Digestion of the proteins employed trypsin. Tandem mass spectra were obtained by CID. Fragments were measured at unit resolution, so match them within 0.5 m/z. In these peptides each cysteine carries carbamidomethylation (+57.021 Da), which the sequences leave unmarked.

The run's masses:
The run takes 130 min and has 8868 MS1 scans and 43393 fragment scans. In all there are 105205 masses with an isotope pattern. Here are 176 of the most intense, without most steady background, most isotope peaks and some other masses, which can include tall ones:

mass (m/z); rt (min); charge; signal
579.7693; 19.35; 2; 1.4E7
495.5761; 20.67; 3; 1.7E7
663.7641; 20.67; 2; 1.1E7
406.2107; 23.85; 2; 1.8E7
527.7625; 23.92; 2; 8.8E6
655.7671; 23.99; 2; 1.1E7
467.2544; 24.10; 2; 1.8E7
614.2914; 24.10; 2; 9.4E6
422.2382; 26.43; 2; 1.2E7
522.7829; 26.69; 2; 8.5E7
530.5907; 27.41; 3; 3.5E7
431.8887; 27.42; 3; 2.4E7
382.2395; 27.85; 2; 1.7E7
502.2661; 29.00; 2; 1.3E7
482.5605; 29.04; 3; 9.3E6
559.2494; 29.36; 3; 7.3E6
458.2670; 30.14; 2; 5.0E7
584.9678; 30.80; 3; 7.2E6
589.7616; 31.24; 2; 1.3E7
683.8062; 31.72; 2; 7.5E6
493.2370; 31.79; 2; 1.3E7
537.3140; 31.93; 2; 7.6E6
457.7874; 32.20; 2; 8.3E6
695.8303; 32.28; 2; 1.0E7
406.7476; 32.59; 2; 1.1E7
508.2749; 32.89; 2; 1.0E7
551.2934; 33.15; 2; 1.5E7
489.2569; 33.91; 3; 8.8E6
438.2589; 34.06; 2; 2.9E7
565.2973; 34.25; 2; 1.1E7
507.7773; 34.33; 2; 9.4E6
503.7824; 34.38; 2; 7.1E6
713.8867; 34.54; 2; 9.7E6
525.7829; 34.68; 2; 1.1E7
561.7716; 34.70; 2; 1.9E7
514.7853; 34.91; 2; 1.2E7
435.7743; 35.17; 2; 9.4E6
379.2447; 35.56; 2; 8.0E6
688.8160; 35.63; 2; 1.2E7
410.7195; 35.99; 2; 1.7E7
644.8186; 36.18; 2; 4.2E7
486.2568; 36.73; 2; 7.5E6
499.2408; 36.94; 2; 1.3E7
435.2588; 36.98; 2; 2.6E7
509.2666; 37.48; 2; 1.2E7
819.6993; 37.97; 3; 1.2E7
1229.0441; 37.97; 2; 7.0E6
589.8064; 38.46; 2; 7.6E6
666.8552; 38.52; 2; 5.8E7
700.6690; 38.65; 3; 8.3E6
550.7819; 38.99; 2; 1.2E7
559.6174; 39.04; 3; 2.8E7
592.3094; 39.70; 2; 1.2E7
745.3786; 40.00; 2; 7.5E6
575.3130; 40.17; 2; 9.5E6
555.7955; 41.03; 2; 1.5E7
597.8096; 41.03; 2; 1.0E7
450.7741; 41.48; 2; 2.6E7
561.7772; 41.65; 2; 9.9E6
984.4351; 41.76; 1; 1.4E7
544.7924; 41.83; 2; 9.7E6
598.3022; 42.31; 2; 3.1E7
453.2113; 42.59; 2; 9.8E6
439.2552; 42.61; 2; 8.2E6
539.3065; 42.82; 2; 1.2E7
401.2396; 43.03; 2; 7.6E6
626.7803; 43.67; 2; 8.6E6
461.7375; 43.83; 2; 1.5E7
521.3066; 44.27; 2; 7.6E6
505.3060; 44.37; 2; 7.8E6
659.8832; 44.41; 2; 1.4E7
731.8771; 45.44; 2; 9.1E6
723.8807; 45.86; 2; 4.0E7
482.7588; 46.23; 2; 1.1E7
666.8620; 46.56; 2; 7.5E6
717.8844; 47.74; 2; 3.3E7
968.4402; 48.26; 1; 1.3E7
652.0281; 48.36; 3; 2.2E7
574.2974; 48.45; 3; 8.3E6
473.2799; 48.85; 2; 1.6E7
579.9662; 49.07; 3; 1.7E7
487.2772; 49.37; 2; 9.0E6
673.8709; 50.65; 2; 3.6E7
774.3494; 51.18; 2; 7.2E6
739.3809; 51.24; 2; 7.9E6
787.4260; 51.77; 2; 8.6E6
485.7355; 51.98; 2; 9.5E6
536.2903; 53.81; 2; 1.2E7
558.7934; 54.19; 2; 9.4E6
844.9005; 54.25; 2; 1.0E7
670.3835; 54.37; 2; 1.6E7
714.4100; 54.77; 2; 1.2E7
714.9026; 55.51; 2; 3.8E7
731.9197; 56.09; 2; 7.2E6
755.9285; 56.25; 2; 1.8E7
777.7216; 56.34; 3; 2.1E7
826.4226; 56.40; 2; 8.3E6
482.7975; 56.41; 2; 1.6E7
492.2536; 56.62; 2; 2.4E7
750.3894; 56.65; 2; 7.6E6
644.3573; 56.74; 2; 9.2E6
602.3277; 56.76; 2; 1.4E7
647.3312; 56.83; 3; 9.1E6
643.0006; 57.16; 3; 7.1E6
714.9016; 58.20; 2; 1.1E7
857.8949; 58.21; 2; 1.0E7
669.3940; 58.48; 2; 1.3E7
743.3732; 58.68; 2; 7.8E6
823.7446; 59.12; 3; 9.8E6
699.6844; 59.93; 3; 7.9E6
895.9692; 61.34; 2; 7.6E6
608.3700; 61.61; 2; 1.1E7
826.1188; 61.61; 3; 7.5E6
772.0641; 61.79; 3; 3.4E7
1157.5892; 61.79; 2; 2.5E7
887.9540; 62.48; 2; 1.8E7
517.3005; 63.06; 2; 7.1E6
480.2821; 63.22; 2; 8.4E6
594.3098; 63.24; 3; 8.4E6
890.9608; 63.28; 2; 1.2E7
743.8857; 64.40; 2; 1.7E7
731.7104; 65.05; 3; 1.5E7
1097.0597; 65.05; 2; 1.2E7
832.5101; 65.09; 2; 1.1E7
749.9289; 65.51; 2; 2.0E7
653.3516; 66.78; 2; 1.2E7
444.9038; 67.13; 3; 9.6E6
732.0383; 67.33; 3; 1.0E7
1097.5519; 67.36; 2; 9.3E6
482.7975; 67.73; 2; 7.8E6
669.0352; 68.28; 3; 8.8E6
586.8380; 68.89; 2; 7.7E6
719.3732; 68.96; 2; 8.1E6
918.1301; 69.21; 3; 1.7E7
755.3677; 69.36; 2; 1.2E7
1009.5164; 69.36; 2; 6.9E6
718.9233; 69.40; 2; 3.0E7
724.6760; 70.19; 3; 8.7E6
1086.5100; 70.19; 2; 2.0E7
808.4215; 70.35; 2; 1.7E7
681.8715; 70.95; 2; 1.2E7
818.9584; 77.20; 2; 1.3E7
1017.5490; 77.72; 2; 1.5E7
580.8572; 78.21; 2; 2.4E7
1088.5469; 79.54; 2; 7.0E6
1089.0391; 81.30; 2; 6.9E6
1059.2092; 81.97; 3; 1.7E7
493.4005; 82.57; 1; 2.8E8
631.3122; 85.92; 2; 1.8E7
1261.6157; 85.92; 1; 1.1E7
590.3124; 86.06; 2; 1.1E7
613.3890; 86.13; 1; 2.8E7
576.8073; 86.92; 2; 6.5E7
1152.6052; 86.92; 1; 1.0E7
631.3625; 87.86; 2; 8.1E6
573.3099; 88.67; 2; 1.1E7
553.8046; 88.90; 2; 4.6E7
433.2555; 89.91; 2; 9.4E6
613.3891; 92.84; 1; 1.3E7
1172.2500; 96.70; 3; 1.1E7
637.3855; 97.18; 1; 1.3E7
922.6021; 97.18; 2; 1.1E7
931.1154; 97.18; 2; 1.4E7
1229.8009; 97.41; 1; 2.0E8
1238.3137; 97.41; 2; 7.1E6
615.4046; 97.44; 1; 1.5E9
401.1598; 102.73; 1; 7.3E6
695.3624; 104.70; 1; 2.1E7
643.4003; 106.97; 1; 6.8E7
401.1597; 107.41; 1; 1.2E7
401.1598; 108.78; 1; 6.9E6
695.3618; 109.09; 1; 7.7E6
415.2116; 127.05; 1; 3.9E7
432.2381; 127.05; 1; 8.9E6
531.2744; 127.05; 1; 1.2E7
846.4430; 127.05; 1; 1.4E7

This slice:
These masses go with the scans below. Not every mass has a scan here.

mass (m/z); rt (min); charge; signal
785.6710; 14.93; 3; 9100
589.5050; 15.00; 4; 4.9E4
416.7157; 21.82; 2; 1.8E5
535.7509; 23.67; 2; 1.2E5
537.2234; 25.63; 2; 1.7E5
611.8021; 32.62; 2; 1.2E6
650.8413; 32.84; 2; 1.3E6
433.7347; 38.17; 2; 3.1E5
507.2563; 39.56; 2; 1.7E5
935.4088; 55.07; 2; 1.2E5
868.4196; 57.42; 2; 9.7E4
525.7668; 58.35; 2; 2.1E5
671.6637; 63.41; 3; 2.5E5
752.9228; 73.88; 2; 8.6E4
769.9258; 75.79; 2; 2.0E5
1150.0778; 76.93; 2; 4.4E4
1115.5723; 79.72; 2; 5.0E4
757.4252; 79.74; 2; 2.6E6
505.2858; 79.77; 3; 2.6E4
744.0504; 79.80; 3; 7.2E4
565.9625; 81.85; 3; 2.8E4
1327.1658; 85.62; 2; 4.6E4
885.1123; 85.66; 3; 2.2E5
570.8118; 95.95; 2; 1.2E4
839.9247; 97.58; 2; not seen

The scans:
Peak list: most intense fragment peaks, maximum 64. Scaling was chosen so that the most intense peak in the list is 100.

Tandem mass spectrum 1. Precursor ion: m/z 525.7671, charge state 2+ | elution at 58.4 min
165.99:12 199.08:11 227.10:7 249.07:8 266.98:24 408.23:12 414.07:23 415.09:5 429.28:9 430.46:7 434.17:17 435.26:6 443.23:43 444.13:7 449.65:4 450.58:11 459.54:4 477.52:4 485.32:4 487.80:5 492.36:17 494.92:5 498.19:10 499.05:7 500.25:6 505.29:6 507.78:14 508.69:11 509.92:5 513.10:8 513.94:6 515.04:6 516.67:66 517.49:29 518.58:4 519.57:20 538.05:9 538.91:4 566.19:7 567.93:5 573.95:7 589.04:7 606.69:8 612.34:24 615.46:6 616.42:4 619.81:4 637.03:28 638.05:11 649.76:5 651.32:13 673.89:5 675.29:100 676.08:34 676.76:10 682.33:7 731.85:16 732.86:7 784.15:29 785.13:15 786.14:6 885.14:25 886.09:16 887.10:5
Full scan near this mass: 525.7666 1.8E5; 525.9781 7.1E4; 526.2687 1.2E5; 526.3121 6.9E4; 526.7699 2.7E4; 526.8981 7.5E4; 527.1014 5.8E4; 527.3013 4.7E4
What each peak is: p-H2O++ at 516.67, b8++ at 443.23, b7 at 784.15, b6 at 637.03, b8 at 885.14, y2 at 266.98, y5 at 612.34, y3 at 414.07, b8 iso1 at 886.09, b7 iso1 at 785.13, y1 at 165.99, b6 iso1 at 638.05, b5 at 538.05, y4 at 513.10, y2-H2O at 249.07, y3 iso1 at 415.09, b5 iso1 at 538.91
Best hit: VHDSVVFTF - firm

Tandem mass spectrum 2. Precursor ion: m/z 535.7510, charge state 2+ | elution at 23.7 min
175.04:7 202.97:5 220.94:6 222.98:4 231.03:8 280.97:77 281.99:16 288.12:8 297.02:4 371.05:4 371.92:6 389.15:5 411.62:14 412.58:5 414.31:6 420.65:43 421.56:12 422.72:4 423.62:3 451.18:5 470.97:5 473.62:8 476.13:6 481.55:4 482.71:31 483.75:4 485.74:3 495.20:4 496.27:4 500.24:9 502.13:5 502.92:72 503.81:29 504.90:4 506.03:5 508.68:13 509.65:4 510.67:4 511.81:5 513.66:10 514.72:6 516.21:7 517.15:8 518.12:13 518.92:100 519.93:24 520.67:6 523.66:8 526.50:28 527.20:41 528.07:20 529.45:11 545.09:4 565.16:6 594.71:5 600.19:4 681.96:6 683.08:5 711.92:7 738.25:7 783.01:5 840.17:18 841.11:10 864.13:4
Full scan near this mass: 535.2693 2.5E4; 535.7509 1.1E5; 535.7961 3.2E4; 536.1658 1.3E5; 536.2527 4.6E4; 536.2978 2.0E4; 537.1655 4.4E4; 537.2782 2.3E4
What each peak is: y6++ at 420.65, p-H2O++ at 526.50, y6 at 840.17, y6 iso1 at 841.11, y2 at 288.12, b2 at 231.03, y1 at 175.04, y4 at 565.16, b4 at 506.03, a2 at 202.97, y3 at 451.18
Best hit: TEQM[Oxidation]NYLR - fair / [Acetyl]-MGGSYGSTLR - speculative

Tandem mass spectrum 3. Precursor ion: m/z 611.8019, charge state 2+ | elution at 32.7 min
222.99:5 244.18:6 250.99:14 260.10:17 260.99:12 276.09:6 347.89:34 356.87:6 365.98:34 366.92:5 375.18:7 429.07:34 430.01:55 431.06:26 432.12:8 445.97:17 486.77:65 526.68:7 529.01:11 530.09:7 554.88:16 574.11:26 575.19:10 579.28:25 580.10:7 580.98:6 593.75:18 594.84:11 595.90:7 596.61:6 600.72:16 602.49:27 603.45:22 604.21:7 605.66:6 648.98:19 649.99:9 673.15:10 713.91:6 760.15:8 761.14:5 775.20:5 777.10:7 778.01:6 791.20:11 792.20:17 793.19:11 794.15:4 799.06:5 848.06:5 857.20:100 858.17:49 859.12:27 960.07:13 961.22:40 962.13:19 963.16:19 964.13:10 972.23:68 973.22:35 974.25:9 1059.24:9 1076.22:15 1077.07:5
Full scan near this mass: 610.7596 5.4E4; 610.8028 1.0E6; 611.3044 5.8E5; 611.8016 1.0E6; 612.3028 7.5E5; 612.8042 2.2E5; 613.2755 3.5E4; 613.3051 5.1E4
What each peak is: y8 at 857.20, y9 at 972.23, y9++ at 486.77, y8 iso1 at 858.17, y9 iso1 at 973.22, b3-H2O at 347.89, y8++ at 429.07, b3 at 365.98, p-H2O++ at 602.49, y5 at 574.11, b6 at 648.98, y2 at 260.10, y4 at 445.97, b10 at 1076.22, b2 at 250.99, y6 at 673.15, y5 iso1 at 575.19, b6 iso1 at 649.99, y10 or b10-NH3 at 1059.24, b7 at 777.10, y3 at 375.18, y3-H2O at 356.87, a2 at 222.99, b8 at 848.06, b3 iso1 at 366.92, b10 iso1 at 1077.07
Best hit: YSDPSVQADIK - firm

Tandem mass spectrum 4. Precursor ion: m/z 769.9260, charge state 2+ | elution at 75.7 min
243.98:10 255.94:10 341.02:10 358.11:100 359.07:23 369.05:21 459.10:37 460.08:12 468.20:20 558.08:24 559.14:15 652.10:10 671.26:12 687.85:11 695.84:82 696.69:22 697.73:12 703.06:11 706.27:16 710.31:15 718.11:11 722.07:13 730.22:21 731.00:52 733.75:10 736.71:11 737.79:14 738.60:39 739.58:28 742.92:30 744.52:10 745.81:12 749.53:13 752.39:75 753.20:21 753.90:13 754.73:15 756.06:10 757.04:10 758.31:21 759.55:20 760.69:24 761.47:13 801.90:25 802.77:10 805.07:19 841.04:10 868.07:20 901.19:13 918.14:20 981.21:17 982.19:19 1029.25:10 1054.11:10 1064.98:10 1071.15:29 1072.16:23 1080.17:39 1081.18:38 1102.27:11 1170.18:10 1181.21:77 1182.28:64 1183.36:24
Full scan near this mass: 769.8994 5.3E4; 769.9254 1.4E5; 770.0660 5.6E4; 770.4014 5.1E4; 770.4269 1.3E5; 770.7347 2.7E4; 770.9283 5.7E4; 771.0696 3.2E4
What each peak is: y3 at 358.11, b11 at 1181.21, b11 iso1 at 1182.28, b10 at 1080.17, y4 at 459.10, y5 at 558.08, p-H2O++ at 760.69, y3 iso1 at 359.07, b3 at 369.05, b4 at 468.20, b8 at 868.07, b9 at 981.21, y13++ at 706.27, y4 iso1 at 460.08, y6 at 671.26, y2 at 243.98, b2 at 255.94, a3 or y3-NH3 at 341.02
Best hit: [Formyl]-VQIVGDDLLVTNPK - good

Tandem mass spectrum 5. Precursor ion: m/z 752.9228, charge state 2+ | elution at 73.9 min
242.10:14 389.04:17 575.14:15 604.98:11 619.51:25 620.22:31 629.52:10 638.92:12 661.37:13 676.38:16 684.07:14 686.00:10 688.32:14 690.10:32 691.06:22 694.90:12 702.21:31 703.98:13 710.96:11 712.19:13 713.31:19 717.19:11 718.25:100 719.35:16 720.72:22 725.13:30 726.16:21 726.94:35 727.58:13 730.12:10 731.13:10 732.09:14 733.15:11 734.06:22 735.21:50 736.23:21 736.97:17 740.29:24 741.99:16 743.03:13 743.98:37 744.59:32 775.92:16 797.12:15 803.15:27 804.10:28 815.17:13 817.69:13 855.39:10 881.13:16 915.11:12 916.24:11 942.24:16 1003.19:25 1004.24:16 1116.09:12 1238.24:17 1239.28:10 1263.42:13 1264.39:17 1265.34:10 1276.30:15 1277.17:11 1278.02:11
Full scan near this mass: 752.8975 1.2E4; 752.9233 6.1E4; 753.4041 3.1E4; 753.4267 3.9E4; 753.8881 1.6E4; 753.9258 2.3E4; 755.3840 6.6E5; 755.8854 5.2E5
What each peak is: p-H2O++ at 743.98, y6 at 690.10, p-NH3++ at 744.59, b6 at 702.21, y7 at 803.15, b3 at 389.04, y5 at 575.14, b2 at 242.10, y11 at 1263.42, b7 at 815.17
Best hit: LQFLSLLDNNVTK - firm

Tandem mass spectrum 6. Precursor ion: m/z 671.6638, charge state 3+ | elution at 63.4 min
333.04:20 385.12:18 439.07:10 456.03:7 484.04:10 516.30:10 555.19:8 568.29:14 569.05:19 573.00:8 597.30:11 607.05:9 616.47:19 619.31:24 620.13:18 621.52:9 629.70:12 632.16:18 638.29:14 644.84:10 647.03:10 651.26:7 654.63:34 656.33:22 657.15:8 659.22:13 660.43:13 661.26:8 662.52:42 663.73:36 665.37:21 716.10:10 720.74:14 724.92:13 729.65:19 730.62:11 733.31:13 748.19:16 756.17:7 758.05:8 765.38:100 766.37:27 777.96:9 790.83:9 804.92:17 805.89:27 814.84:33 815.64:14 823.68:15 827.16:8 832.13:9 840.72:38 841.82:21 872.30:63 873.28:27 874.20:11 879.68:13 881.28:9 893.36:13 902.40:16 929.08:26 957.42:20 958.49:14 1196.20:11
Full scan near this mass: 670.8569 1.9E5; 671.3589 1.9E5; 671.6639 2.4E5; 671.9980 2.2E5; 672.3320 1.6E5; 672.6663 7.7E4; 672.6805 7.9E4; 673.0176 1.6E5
What each peak is: y13++ at 765.38, y15++ at 872.30, b16++ at 840.72, y14++ at 814.84, y16++ at 929.08, a7 or y11-H2O++ at 656.33, y11++ at 665.37, y17++ at 957.42, y2 at 333.04, b4 at 385.12, y6 at 733.31, y10++ at 629.70, b6 at 555.19, y13-H2O++ at 756.17
Best hit: VGLDVAEAQHLM[Oxidation]DGLDWK - firm

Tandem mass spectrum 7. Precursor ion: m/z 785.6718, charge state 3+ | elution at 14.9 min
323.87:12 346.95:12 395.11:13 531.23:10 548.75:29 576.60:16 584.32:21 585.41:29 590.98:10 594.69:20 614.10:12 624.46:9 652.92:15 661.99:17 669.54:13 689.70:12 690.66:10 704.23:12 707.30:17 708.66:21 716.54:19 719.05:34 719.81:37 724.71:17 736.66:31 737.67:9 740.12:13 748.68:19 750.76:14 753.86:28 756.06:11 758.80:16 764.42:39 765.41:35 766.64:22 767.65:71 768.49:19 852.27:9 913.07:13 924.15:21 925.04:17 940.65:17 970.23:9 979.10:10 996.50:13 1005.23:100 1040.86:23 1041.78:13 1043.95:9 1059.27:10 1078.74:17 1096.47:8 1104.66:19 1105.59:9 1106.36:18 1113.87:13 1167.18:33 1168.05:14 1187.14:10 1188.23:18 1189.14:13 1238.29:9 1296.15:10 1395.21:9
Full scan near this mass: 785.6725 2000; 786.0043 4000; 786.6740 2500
What each peak is: b17++ at 1005.23, y6 at 719.81, y18+++ at 719.05, b10 at 1167.18, b19+++ at 736.66, b8 at 924.15, b10++ at 584.32, y10++ at 594.69, b19++ at 1104.66, y12++ at 716.54, y10 at 1188.23, b6 at 652.92, b10 iso1 at 1168.05, y10 iso1 at 1189.14, y3 at 346.95, y9 at 1059.27, y5 at 590.98, b11 at 1296.15
Best hit: AEAEHDRDQDEPNKEEDAEK - firm

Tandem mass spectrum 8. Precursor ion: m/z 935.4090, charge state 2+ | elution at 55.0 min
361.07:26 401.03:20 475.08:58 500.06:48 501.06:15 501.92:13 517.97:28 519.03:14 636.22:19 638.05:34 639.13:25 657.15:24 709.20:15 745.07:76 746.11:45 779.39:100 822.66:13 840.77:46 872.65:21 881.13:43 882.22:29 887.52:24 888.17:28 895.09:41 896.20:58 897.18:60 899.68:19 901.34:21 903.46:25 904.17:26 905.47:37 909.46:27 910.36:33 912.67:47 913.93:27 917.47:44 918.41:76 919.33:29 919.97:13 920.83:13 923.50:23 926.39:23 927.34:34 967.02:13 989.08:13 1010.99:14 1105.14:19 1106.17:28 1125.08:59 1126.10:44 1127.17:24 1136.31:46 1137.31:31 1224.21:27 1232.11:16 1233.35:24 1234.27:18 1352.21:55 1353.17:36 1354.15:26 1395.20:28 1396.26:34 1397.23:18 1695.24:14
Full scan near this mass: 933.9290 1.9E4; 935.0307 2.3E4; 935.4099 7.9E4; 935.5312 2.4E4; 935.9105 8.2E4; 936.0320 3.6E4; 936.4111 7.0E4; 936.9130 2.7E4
What each peak is: b6 at 745.07, y8 at 1125.08, y3 at 475.08, y10 at 1352.21, b4-H2O at 500.06, y13++ at 840.77, b6 iso1 at 746.11, y8 iso1 at 1126.10, y6 at 881.13, y10 iso1 at 1353.17, y4 at 638.05, y6 iso1 at 882.22, b11 at 1395.20, b4 at 517.97, y9 at 1224.21, y2 at 361.07, p-H2O++ at 926.39, b3-H2O at 401.03, b10 at 1232.11, b13 at 1695.24, b8 at 989.08
Best hit: [Acetyl]-M[Oxidation]QTVQVDEDQYNWR - firm

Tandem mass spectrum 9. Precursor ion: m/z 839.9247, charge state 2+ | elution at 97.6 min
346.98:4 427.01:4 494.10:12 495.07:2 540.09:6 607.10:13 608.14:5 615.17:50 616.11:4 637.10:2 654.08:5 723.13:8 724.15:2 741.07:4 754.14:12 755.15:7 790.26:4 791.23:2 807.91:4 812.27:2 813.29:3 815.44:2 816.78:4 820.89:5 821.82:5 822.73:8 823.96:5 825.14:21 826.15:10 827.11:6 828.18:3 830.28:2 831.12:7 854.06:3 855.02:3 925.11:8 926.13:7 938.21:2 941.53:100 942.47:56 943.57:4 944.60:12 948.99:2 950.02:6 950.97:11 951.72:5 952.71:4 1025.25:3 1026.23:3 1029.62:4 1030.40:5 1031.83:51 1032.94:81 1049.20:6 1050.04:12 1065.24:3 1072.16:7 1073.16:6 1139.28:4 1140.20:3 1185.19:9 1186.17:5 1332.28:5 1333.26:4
What each peak is: y7 at 825.14, y5 at 607.10, y4 at 494.10, y6 at 754.14, y7 iso1 at 826.15, b11 at 1185.19, b9 at 925.11, b7-H2O at 723.13, b10 at 1072.16, y6 iso1 at 755.15, b10 iso1 at 1073.16, b5 at 540.09, b11 iso1 at 1186.17, b6 at 654.08, y5 iso1 at 608.14, b4 at 427.01, b7 at 741.07, y10 at 1139.28, y3 at 346.98, y9 at 1025.25, b8 at 854.06, y10 iso1 at 1140.20, b6-NH3 at 637.10, y4 iso1 at 495.07, y8 at 938.21
Best hit: [Gln->pyro-Glu]-QSVELNSIAFLFDGR - firm

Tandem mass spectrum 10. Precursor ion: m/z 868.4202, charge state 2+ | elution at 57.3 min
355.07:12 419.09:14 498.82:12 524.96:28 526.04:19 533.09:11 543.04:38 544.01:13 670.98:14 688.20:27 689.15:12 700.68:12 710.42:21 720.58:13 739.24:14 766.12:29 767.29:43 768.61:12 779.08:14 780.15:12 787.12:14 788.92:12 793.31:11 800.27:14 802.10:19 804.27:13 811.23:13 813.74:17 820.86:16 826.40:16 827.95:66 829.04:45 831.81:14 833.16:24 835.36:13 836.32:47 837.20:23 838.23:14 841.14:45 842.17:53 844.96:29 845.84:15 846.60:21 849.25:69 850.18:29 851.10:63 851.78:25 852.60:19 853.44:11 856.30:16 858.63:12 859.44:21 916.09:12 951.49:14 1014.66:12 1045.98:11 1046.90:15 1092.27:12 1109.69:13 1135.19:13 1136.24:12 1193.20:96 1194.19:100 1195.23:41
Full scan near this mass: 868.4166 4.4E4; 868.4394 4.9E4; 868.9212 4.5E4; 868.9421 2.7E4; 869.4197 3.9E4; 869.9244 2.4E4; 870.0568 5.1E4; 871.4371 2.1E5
What each peak is: b6 at 543.04, y16++ at 833.16, p-H2O++ at 859.44, y3 at 419.09, b6 iso1 at 544.01, b4-H2O at 355.07, y15++ at 768.61, y5 at 533.09
Best hit: AEATGIPFAVM[Oxidation]VGGDER - speculative

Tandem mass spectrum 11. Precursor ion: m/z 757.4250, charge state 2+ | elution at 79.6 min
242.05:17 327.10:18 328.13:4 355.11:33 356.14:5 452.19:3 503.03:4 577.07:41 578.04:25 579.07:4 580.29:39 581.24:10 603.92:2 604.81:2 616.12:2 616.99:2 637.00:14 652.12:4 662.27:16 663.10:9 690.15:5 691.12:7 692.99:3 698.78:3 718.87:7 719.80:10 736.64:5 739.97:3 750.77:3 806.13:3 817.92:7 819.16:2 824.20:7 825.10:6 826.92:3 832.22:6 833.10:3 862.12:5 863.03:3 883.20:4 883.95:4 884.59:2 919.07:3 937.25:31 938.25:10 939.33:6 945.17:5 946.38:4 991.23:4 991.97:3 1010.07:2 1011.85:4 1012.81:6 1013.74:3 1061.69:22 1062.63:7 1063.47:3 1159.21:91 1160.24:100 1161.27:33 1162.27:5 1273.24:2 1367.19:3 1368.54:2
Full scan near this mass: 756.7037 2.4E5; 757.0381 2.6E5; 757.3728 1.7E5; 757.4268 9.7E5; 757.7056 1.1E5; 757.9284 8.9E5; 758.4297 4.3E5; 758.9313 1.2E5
What each peak is: y10 at 1159.21, y4 at 577.07, y10++ at 580.29, b4 at 355.11, b10 at 937.25, a4 at 327.10, b3 at 242.05, y11++ at 637.00, b10 iso1 at 938.25, b9 at 824.20, y5 at 690.15, b4 iso1 at 356.14, y8 at 991.23, b7 at 652.12, b5 at 452.19, b9-H2O at 806.13, y12-NH3 at 1368.54
Best hit: AGLIPAETALPWFK - firm

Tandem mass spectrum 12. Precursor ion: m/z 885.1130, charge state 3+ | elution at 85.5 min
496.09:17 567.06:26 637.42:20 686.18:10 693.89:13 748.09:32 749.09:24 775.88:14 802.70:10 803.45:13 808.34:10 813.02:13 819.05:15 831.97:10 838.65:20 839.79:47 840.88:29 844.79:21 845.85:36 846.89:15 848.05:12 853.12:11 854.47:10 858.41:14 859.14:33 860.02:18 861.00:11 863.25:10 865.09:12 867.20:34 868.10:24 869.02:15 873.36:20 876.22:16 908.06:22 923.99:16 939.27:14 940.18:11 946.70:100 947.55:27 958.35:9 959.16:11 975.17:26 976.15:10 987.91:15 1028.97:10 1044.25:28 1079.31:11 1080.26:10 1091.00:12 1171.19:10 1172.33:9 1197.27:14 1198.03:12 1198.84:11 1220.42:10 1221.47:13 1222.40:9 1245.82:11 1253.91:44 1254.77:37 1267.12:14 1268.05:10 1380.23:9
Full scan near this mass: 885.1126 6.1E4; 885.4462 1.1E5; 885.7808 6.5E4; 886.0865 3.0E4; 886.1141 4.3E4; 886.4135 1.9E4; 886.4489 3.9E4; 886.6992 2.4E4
What each peak is: y14++ at 839.79, b23++ at 1253.91, b9-NH3 at 859.14, y6 at 748.09, b10 at 975.17, b6 at 567.06, y7 at 908.06, b13++ at 637.42, b17++ at 873.36, b9-NH3 iso1 at 860.02, b5 at 496.09, b9 at 876.22, b22++ at 1197.27, y10 at 1267.12, b14++ at 693.89, y19++ at 1079.31, y10 iso1 at 1268.05, y22++ at 1220.42, b10 iso1 at 976.15, y11 at 1380.23, b10-NH3 at 958.35
Best hit: VNPANAPLVVGQLLDDECPEDFIK - good

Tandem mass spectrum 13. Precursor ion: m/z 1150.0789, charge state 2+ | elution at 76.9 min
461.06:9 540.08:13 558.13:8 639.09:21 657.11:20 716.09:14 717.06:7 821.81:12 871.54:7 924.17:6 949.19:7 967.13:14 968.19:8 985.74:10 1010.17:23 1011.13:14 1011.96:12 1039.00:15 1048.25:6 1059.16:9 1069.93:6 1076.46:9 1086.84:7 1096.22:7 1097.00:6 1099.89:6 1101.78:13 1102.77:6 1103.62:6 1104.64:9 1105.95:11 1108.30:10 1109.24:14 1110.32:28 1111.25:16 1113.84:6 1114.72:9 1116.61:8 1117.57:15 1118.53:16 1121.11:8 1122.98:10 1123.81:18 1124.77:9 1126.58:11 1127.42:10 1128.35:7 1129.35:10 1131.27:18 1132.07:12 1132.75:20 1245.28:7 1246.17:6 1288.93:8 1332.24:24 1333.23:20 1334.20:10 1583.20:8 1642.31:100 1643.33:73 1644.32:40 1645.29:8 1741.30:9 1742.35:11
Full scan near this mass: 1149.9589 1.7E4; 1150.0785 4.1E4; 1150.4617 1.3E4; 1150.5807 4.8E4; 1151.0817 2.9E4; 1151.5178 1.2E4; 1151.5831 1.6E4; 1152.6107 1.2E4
What each peak is: y15 at 1642.31, y15 iso1 at 1643.33, y12 at 1332.24, b6-H2O at 639.09, b6 at 657.11, y12 iso1 at 1333.23, y7 at 716.09, b9 at 967.13, b5-H2O at 540.08, y15++ at 821.81, y10 at 1059.16, b5 at 558.13, b9 iso1 at 968.19, y7 iso1 at 717.06, b9-H2O at 949.19, y11 at 1245.28, y11 iso1 at 1246.17
Best hit: ETVVEVPNVSWDDIGGLENVK - good

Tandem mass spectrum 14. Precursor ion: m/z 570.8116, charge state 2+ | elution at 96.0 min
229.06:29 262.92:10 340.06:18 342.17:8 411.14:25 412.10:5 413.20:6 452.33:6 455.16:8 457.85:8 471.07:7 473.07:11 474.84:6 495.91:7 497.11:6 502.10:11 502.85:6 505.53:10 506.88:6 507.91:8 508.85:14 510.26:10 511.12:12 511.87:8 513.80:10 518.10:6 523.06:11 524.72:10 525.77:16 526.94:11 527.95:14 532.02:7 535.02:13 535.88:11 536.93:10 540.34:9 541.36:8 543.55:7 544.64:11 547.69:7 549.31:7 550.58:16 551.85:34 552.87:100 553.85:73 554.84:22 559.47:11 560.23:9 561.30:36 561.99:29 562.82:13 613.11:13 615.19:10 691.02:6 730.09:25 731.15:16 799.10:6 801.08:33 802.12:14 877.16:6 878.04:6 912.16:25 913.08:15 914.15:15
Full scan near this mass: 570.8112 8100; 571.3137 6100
What each peak is: y8 at 801.08, y2 at 229.06, y7 at 730.09, b9 at 912.16, b4 at 411.14, b3 at 340.06, b9 iso1 at 913.08, y5 at 527.95, y8 iso1 at 802.12, b6 at 613.11, y6 at 615.19, y3 at 342.17, y4 at 471.07, b8 at 799.10, b4 iso1 at 412.10
Best hit: [Formyl]-VVIADSGELPL - good

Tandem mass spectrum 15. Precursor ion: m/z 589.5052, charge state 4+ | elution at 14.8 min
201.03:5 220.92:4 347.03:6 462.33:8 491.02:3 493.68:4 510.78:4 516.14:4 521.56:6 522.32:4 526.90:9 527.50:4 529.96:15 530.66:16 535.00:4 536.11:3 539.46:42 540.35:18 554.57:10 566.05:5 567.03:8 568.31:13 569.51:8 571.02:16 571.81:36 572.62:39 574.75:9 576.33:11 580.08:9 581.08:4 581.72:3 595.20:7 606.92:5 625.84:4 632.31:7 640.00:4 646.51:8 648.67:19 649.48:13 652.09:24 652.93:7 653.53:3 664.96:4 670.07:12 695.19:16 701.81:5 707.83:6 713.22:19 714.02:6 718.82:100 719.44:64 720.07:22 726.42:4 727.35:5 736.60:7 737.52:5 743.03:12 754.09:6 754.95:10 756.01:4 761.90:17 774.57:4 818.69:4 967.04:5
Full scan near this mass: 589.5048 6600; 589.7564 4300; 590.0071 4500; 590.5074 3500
What each peak is: y18+++ at 719.44, y6 at 720.07, b11++ at 648.67, y14+++ at 568.31, b9++ at 526.90, y4 at 462.33, b2 at 201.03
Best hit: AEAEHDRDQDEPNKEEDAEK - firm

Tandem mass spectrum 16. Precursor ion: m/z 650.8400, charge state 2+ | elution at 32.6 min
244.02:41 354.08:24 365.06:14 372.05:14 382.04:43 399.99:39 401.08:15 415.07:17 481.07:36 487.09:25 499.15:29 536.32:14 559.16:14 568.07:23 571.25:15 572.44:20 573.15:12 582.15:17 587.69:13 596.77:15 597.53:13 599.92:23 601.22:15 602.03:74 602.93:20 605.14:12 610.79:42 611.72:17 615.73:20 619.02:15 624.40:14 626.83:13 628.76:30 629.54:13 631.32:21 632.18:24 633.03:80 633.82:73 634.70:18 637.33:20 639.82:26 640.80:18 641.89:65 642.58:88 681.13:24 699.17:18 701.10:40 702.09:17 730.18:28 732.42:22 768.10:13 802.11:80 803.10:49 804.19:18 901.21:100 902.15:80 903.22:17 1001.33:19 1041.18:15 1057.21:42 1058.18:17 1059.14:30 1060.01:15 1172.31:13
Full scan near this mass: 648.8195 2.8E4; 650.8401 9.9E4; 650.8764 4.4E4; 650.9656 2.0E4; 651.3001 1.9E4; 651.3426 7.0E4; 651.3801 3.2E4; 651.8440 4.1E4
What each peak is: y8 at 901.21, p-NH3++ at 642.58, y7 at 802.11, y5 at 602.03, p-H2O++ at 641.89, y7 iso1 at 803.10, b5-H2O at 382.04, b11 at 1057.21, y2 at 244.02, y6 at 701.10, b5 at 399.99, b6-H2O at 481.07, b6 at 499.15, y4 at 487.09, b8-H2O at 681.13, b7 at 599.92, y5 iso1 at 602.93, b8 at 699.17, b7-H2O at 582.15, b11 iso1 at 1058.18, y6 iso1 at 702.09, a5 at 372.05
Best hit: GVGSVVTVDQDPK - firm

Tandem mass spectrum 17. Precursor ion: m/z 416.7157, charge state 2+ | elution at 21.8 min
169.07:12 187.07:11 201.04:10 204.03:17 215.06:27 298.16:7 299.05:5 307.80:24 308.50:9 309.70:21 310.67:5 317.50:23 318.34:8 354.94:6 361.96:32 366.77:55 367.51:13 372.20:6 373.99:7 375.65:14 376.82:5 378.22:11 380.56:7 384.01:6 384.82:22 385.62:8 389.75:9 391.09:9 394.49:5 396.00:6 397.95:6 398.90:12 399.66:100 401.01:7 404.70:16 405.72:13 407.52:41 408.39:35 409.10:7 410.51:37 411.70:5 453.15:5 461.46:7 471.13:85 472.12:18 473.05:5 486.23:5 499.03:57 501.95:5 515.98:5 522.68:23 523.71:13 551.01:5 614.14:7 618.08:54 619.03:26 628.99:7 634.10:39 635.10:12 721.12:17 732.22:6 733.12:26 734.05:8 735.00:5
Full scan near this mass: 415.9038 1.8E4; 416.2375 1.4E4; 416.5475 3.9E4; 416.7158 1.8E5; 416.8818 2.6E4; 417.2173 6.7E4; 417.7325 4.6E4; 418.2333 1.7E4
What each peak is: y5 at 471.13, y6 at 618.08, p-H2O++ at 407.52, b3 at 361.96, b2 at 215.06, y7 at 733.12, y6 iso1 at 619.03, y6++ at 309.70, y5 iso1 at 472.12, y2 at 204.03, a2 or y2-NH3 at 187.07, y7 iso1 at 734.05, y4 at 373.99, b5 at 515.98, y5-H2O at 453.15
Best hit: VDM[Oxidation]PGLGK - firm

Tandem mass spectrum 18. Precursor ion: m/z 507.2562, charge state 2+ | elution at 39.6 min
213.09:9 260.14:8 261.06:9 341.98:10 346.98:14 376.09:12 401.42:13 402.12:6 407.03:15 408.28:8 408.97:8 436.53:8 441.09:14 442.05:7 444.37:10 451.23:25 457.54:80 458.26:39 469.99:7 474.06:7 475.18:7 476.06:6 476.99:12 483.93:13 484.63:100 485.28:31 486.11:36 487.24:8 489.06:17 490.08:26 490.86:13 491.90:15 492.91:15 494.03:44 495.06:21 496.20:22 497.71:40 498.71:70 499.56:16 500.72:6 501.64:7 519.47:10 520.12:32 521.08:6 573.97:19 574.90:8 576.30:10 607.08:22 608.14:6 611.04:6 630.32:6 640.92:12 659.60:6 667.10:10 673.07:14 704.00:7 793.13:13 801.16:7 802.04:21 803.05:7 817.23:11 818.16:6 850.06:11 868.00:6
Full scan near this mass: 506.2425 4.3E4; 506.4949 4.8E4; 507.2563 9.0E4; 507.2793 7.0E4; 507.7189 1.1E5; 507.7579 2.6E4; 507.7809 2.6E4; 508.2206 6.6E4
What each peak is: y4 at 494.03, b5 at 520.12, y5 at 607.08, b4 at 407.03, y3 at 346.98, y7 at 793.13, y4-NH3 at 476.99, y8 at 850.06, b6 at 667.10, b5 iso1 at 521.08, y5 iso1 at 608.14
Best hit: YGGELFTAR - firm

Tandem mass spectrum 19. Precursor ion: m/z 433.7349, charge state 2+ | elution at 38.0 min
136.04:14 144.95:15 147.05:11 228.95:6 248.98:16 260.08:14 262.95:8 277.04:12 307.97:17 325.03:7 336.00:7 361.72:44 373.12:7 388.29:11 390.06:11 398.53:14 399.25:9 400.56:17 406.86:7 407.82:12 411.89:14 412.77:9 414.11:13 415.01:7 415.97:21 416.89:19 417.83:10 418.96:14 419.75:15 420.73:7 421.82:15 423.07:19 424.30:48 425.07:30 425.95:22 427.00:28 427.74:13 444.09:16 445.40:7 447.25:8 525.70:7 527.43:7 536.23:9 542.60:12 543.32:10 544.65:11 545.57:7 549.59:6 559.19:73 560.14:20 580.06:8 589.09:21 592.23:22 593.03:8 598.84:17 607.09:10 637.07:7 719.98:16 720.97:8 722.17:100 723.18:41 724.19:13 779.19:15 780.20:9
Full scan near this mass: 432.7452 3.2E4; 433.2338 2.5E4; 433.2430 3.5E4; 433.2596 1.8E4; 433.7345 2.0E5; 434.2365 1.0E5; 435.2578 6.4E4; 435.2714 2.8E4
What each peak is: y6 at 722.17, y5 at 559.19, p-H2O++ at 424.30, y6++ at 361.72, y6 iso1 at 723.18, b6-H2O at 589.09, y5 iso1 at 560.14, b4 at 423.07, b3 at 307.97, y4 at 444.09, b2 at 144.95, y7 at 779.19, y2 at 260.08, immonium Y at 136.04, y1 at 147.05, y7++ at 390.06, b6 at 607.09, y7 iso1 at 780.20, y3 at 373.12
Best hit: SGYDALLK - firm

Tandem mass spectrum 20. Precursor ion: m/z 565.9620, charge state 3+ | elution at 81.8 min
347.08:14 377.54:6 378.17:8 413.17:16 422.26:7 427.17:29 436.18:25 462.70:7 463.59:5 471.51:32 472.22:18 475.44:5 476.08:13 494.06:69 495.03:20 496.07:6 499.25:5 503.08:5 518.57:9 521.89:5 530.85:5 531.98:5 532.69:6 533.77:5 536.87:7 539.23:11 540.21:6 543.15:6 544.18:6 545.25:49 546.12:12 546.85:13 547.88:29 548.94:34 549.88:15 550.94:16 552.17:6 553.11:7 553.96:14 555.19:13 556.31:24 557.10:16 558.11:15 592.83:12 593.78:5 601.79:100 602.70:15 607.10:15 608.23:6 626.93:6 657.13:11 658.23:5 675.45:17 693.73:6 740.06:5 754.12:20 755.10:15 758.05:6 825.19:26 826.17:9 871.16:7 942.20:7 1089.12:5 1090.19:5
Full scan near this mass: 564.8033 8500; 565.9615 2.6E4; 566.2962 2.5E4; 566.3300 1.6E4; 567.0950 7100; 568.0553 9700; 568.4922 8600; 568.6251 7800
Compared with scan 9, this peptide measures about 17.03 Da heavier. The peaks in common include scan 9's y3, y4, y5, y6 and y7. Moved by the same mass: scan 9's b7 to 758.05, b8 to 871.16, b9 to 942.20.
What each peak is: b11++ at 601.79, y4 at 494.06, b10++ at 545.25, b9++ at 471.51, b8-H2O++ or b4-NH3 at 427.17, y7 at 825.19, b8++ at 436.18, y4 iso1 at 495.03, y6 at 754.12, b12++ at 675.45, y7++ at 413.17, y5 at 607.10, y3 at 347.08, y4-H2O at 476.08, b11-H2O++ at 592.83, b5-H2O at 539.23, y7 iso1 at 826.17, b8 at 871.16, b9 at 942.20, b7 at 758.05, y6++ at 377.54, y5 iso1 at 608.23, y11++ at 626.93
Best hit: QSVELNSIAFLFDGR - firm

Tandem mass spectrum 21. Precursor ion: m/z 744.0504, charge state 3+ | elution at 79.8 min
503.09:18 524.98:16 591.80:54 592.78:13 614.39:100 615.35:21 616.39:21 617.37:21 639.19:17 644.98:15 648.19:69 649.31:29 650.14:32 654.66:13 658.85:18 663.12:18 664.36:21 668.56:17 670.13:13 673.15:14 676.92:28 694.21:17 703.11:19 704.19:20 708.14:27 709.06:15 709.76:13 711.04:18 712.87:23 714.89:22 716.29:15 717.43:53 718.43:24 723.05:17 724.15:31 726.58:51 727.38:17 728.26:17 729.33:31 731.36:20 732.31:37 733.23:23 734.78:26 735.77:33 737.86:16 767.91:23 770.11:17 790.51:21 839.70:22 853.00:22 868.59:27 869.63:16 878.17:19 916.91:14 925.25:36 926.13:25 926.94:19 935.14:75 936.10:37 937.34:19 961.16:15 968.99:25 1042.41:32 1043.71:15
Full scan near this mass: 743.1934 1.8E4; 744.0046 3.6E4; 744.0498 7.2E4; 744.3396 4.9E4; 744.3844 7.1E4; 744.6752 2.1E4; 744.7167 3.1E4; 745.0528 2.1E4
What each peak is: y8 at 935.14, b11++ at 648.19, b10++ at 591.80, b13-H2O++ at 732.31, y8 iso1 at 936.10, y5 at 650.14, b18++ at 1042.41, b17++ at 968.99, y7 at 878.17
Best hit: EQGIQEIQQQIGEVNEIFK - good

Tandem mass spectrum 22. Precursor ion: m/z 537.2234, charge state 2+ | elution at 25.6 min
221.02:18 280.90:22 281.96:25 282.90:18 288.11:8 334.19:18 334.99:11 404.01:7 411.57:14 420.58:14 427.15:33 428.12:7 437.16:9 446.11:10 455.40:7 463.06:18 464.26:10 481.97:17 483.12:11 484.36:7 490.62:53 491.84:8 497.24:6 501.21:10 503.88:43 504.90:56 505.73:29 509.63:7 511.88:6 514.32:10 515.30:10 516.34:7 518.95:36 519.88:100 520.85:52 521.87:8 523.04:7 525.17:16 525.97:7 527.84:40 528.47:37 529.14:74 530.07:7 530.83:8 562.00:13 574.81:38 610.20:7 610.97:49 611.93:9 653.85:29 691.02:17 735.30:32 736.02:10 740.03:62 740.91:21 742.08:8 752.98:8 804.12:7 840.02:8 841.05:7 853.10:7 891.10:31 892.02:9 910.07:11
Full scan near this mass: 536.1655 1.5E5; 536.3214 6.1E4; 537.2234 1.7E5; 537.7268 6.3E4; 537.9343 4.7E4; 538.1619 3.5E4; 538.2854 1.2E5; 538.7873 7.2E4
What each peak is: y5 at 740.03, y4 at 610.97, p-H2O++ at 527.84, y6++ at 427.15, y5 iso1 at 740.91, b2 at 221.02, b4 at 463.06, b3 at 334.19, y3 at 481.97, y7 at 910.07, y4 iso1 at 611.93, y6 at 853.10
Best hit: YGIEEM[Oxidation]CR - firm

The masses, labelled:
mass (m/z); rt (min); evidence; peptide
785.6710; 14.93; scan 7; AEAEHDRDQDEPNKEEDAEK
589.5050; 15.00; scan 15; AEAEHDRDQDEPNKEEDAEK
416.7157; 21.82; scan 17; VDM[Oxidation]PGLGK
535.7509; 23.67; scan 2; TEQM[Oxidation]NYLR (uncertain)
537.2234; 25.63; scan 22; YGIEEM[Oxidation]CR
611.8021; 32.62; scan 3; YSDPSVQADIK
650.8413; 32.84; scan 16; GVGSVVTVDQDPK
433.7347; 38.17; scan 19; SGYDALLK
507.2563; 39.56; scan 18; YGGELFTAR
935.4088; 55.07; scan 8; [Acetyl]-M[Oxidation]QTVQVDEDQYNWR
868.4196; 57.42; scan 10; AEATGIPFAVM[Oxidation]VGGDER (only a guess)
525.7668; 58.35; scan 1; VHDSVVFTF
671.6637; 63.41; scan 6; VGLDVAEAQHLM[Oxidation]DGLDWK
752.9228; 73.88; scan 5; LQFLSLLDNNVTK
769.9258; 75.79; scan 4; [Formyl]-VQIVGDDLLVTNPK
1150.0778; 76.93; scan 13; ETVVEVPNVSWDDIGGLENVK
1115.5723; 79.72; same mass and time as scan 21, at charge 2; EQGIQEIQQQIGEVNEIFK
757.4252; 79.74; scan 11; AGLIPAETALPWFK
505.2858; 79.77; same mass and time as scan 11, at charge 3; AGLIPAETALPWFK
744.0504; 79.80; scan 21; EQGIQEIQQQIGEVNEIFK
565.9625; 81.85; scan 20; QSVELNSIAFLFDGR
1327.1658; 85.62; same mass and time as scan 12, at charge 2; VNPANAPLVVGQLLDDECPEDFIK
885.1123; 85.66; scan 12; VNPANAPLVVGQLLDDECPEDFIK
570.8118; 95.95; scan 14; [Formyl]-VVIADSGELPL
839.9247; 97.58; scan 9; [Gln->pyro-Glu]-QSVELNSIAFLFDGR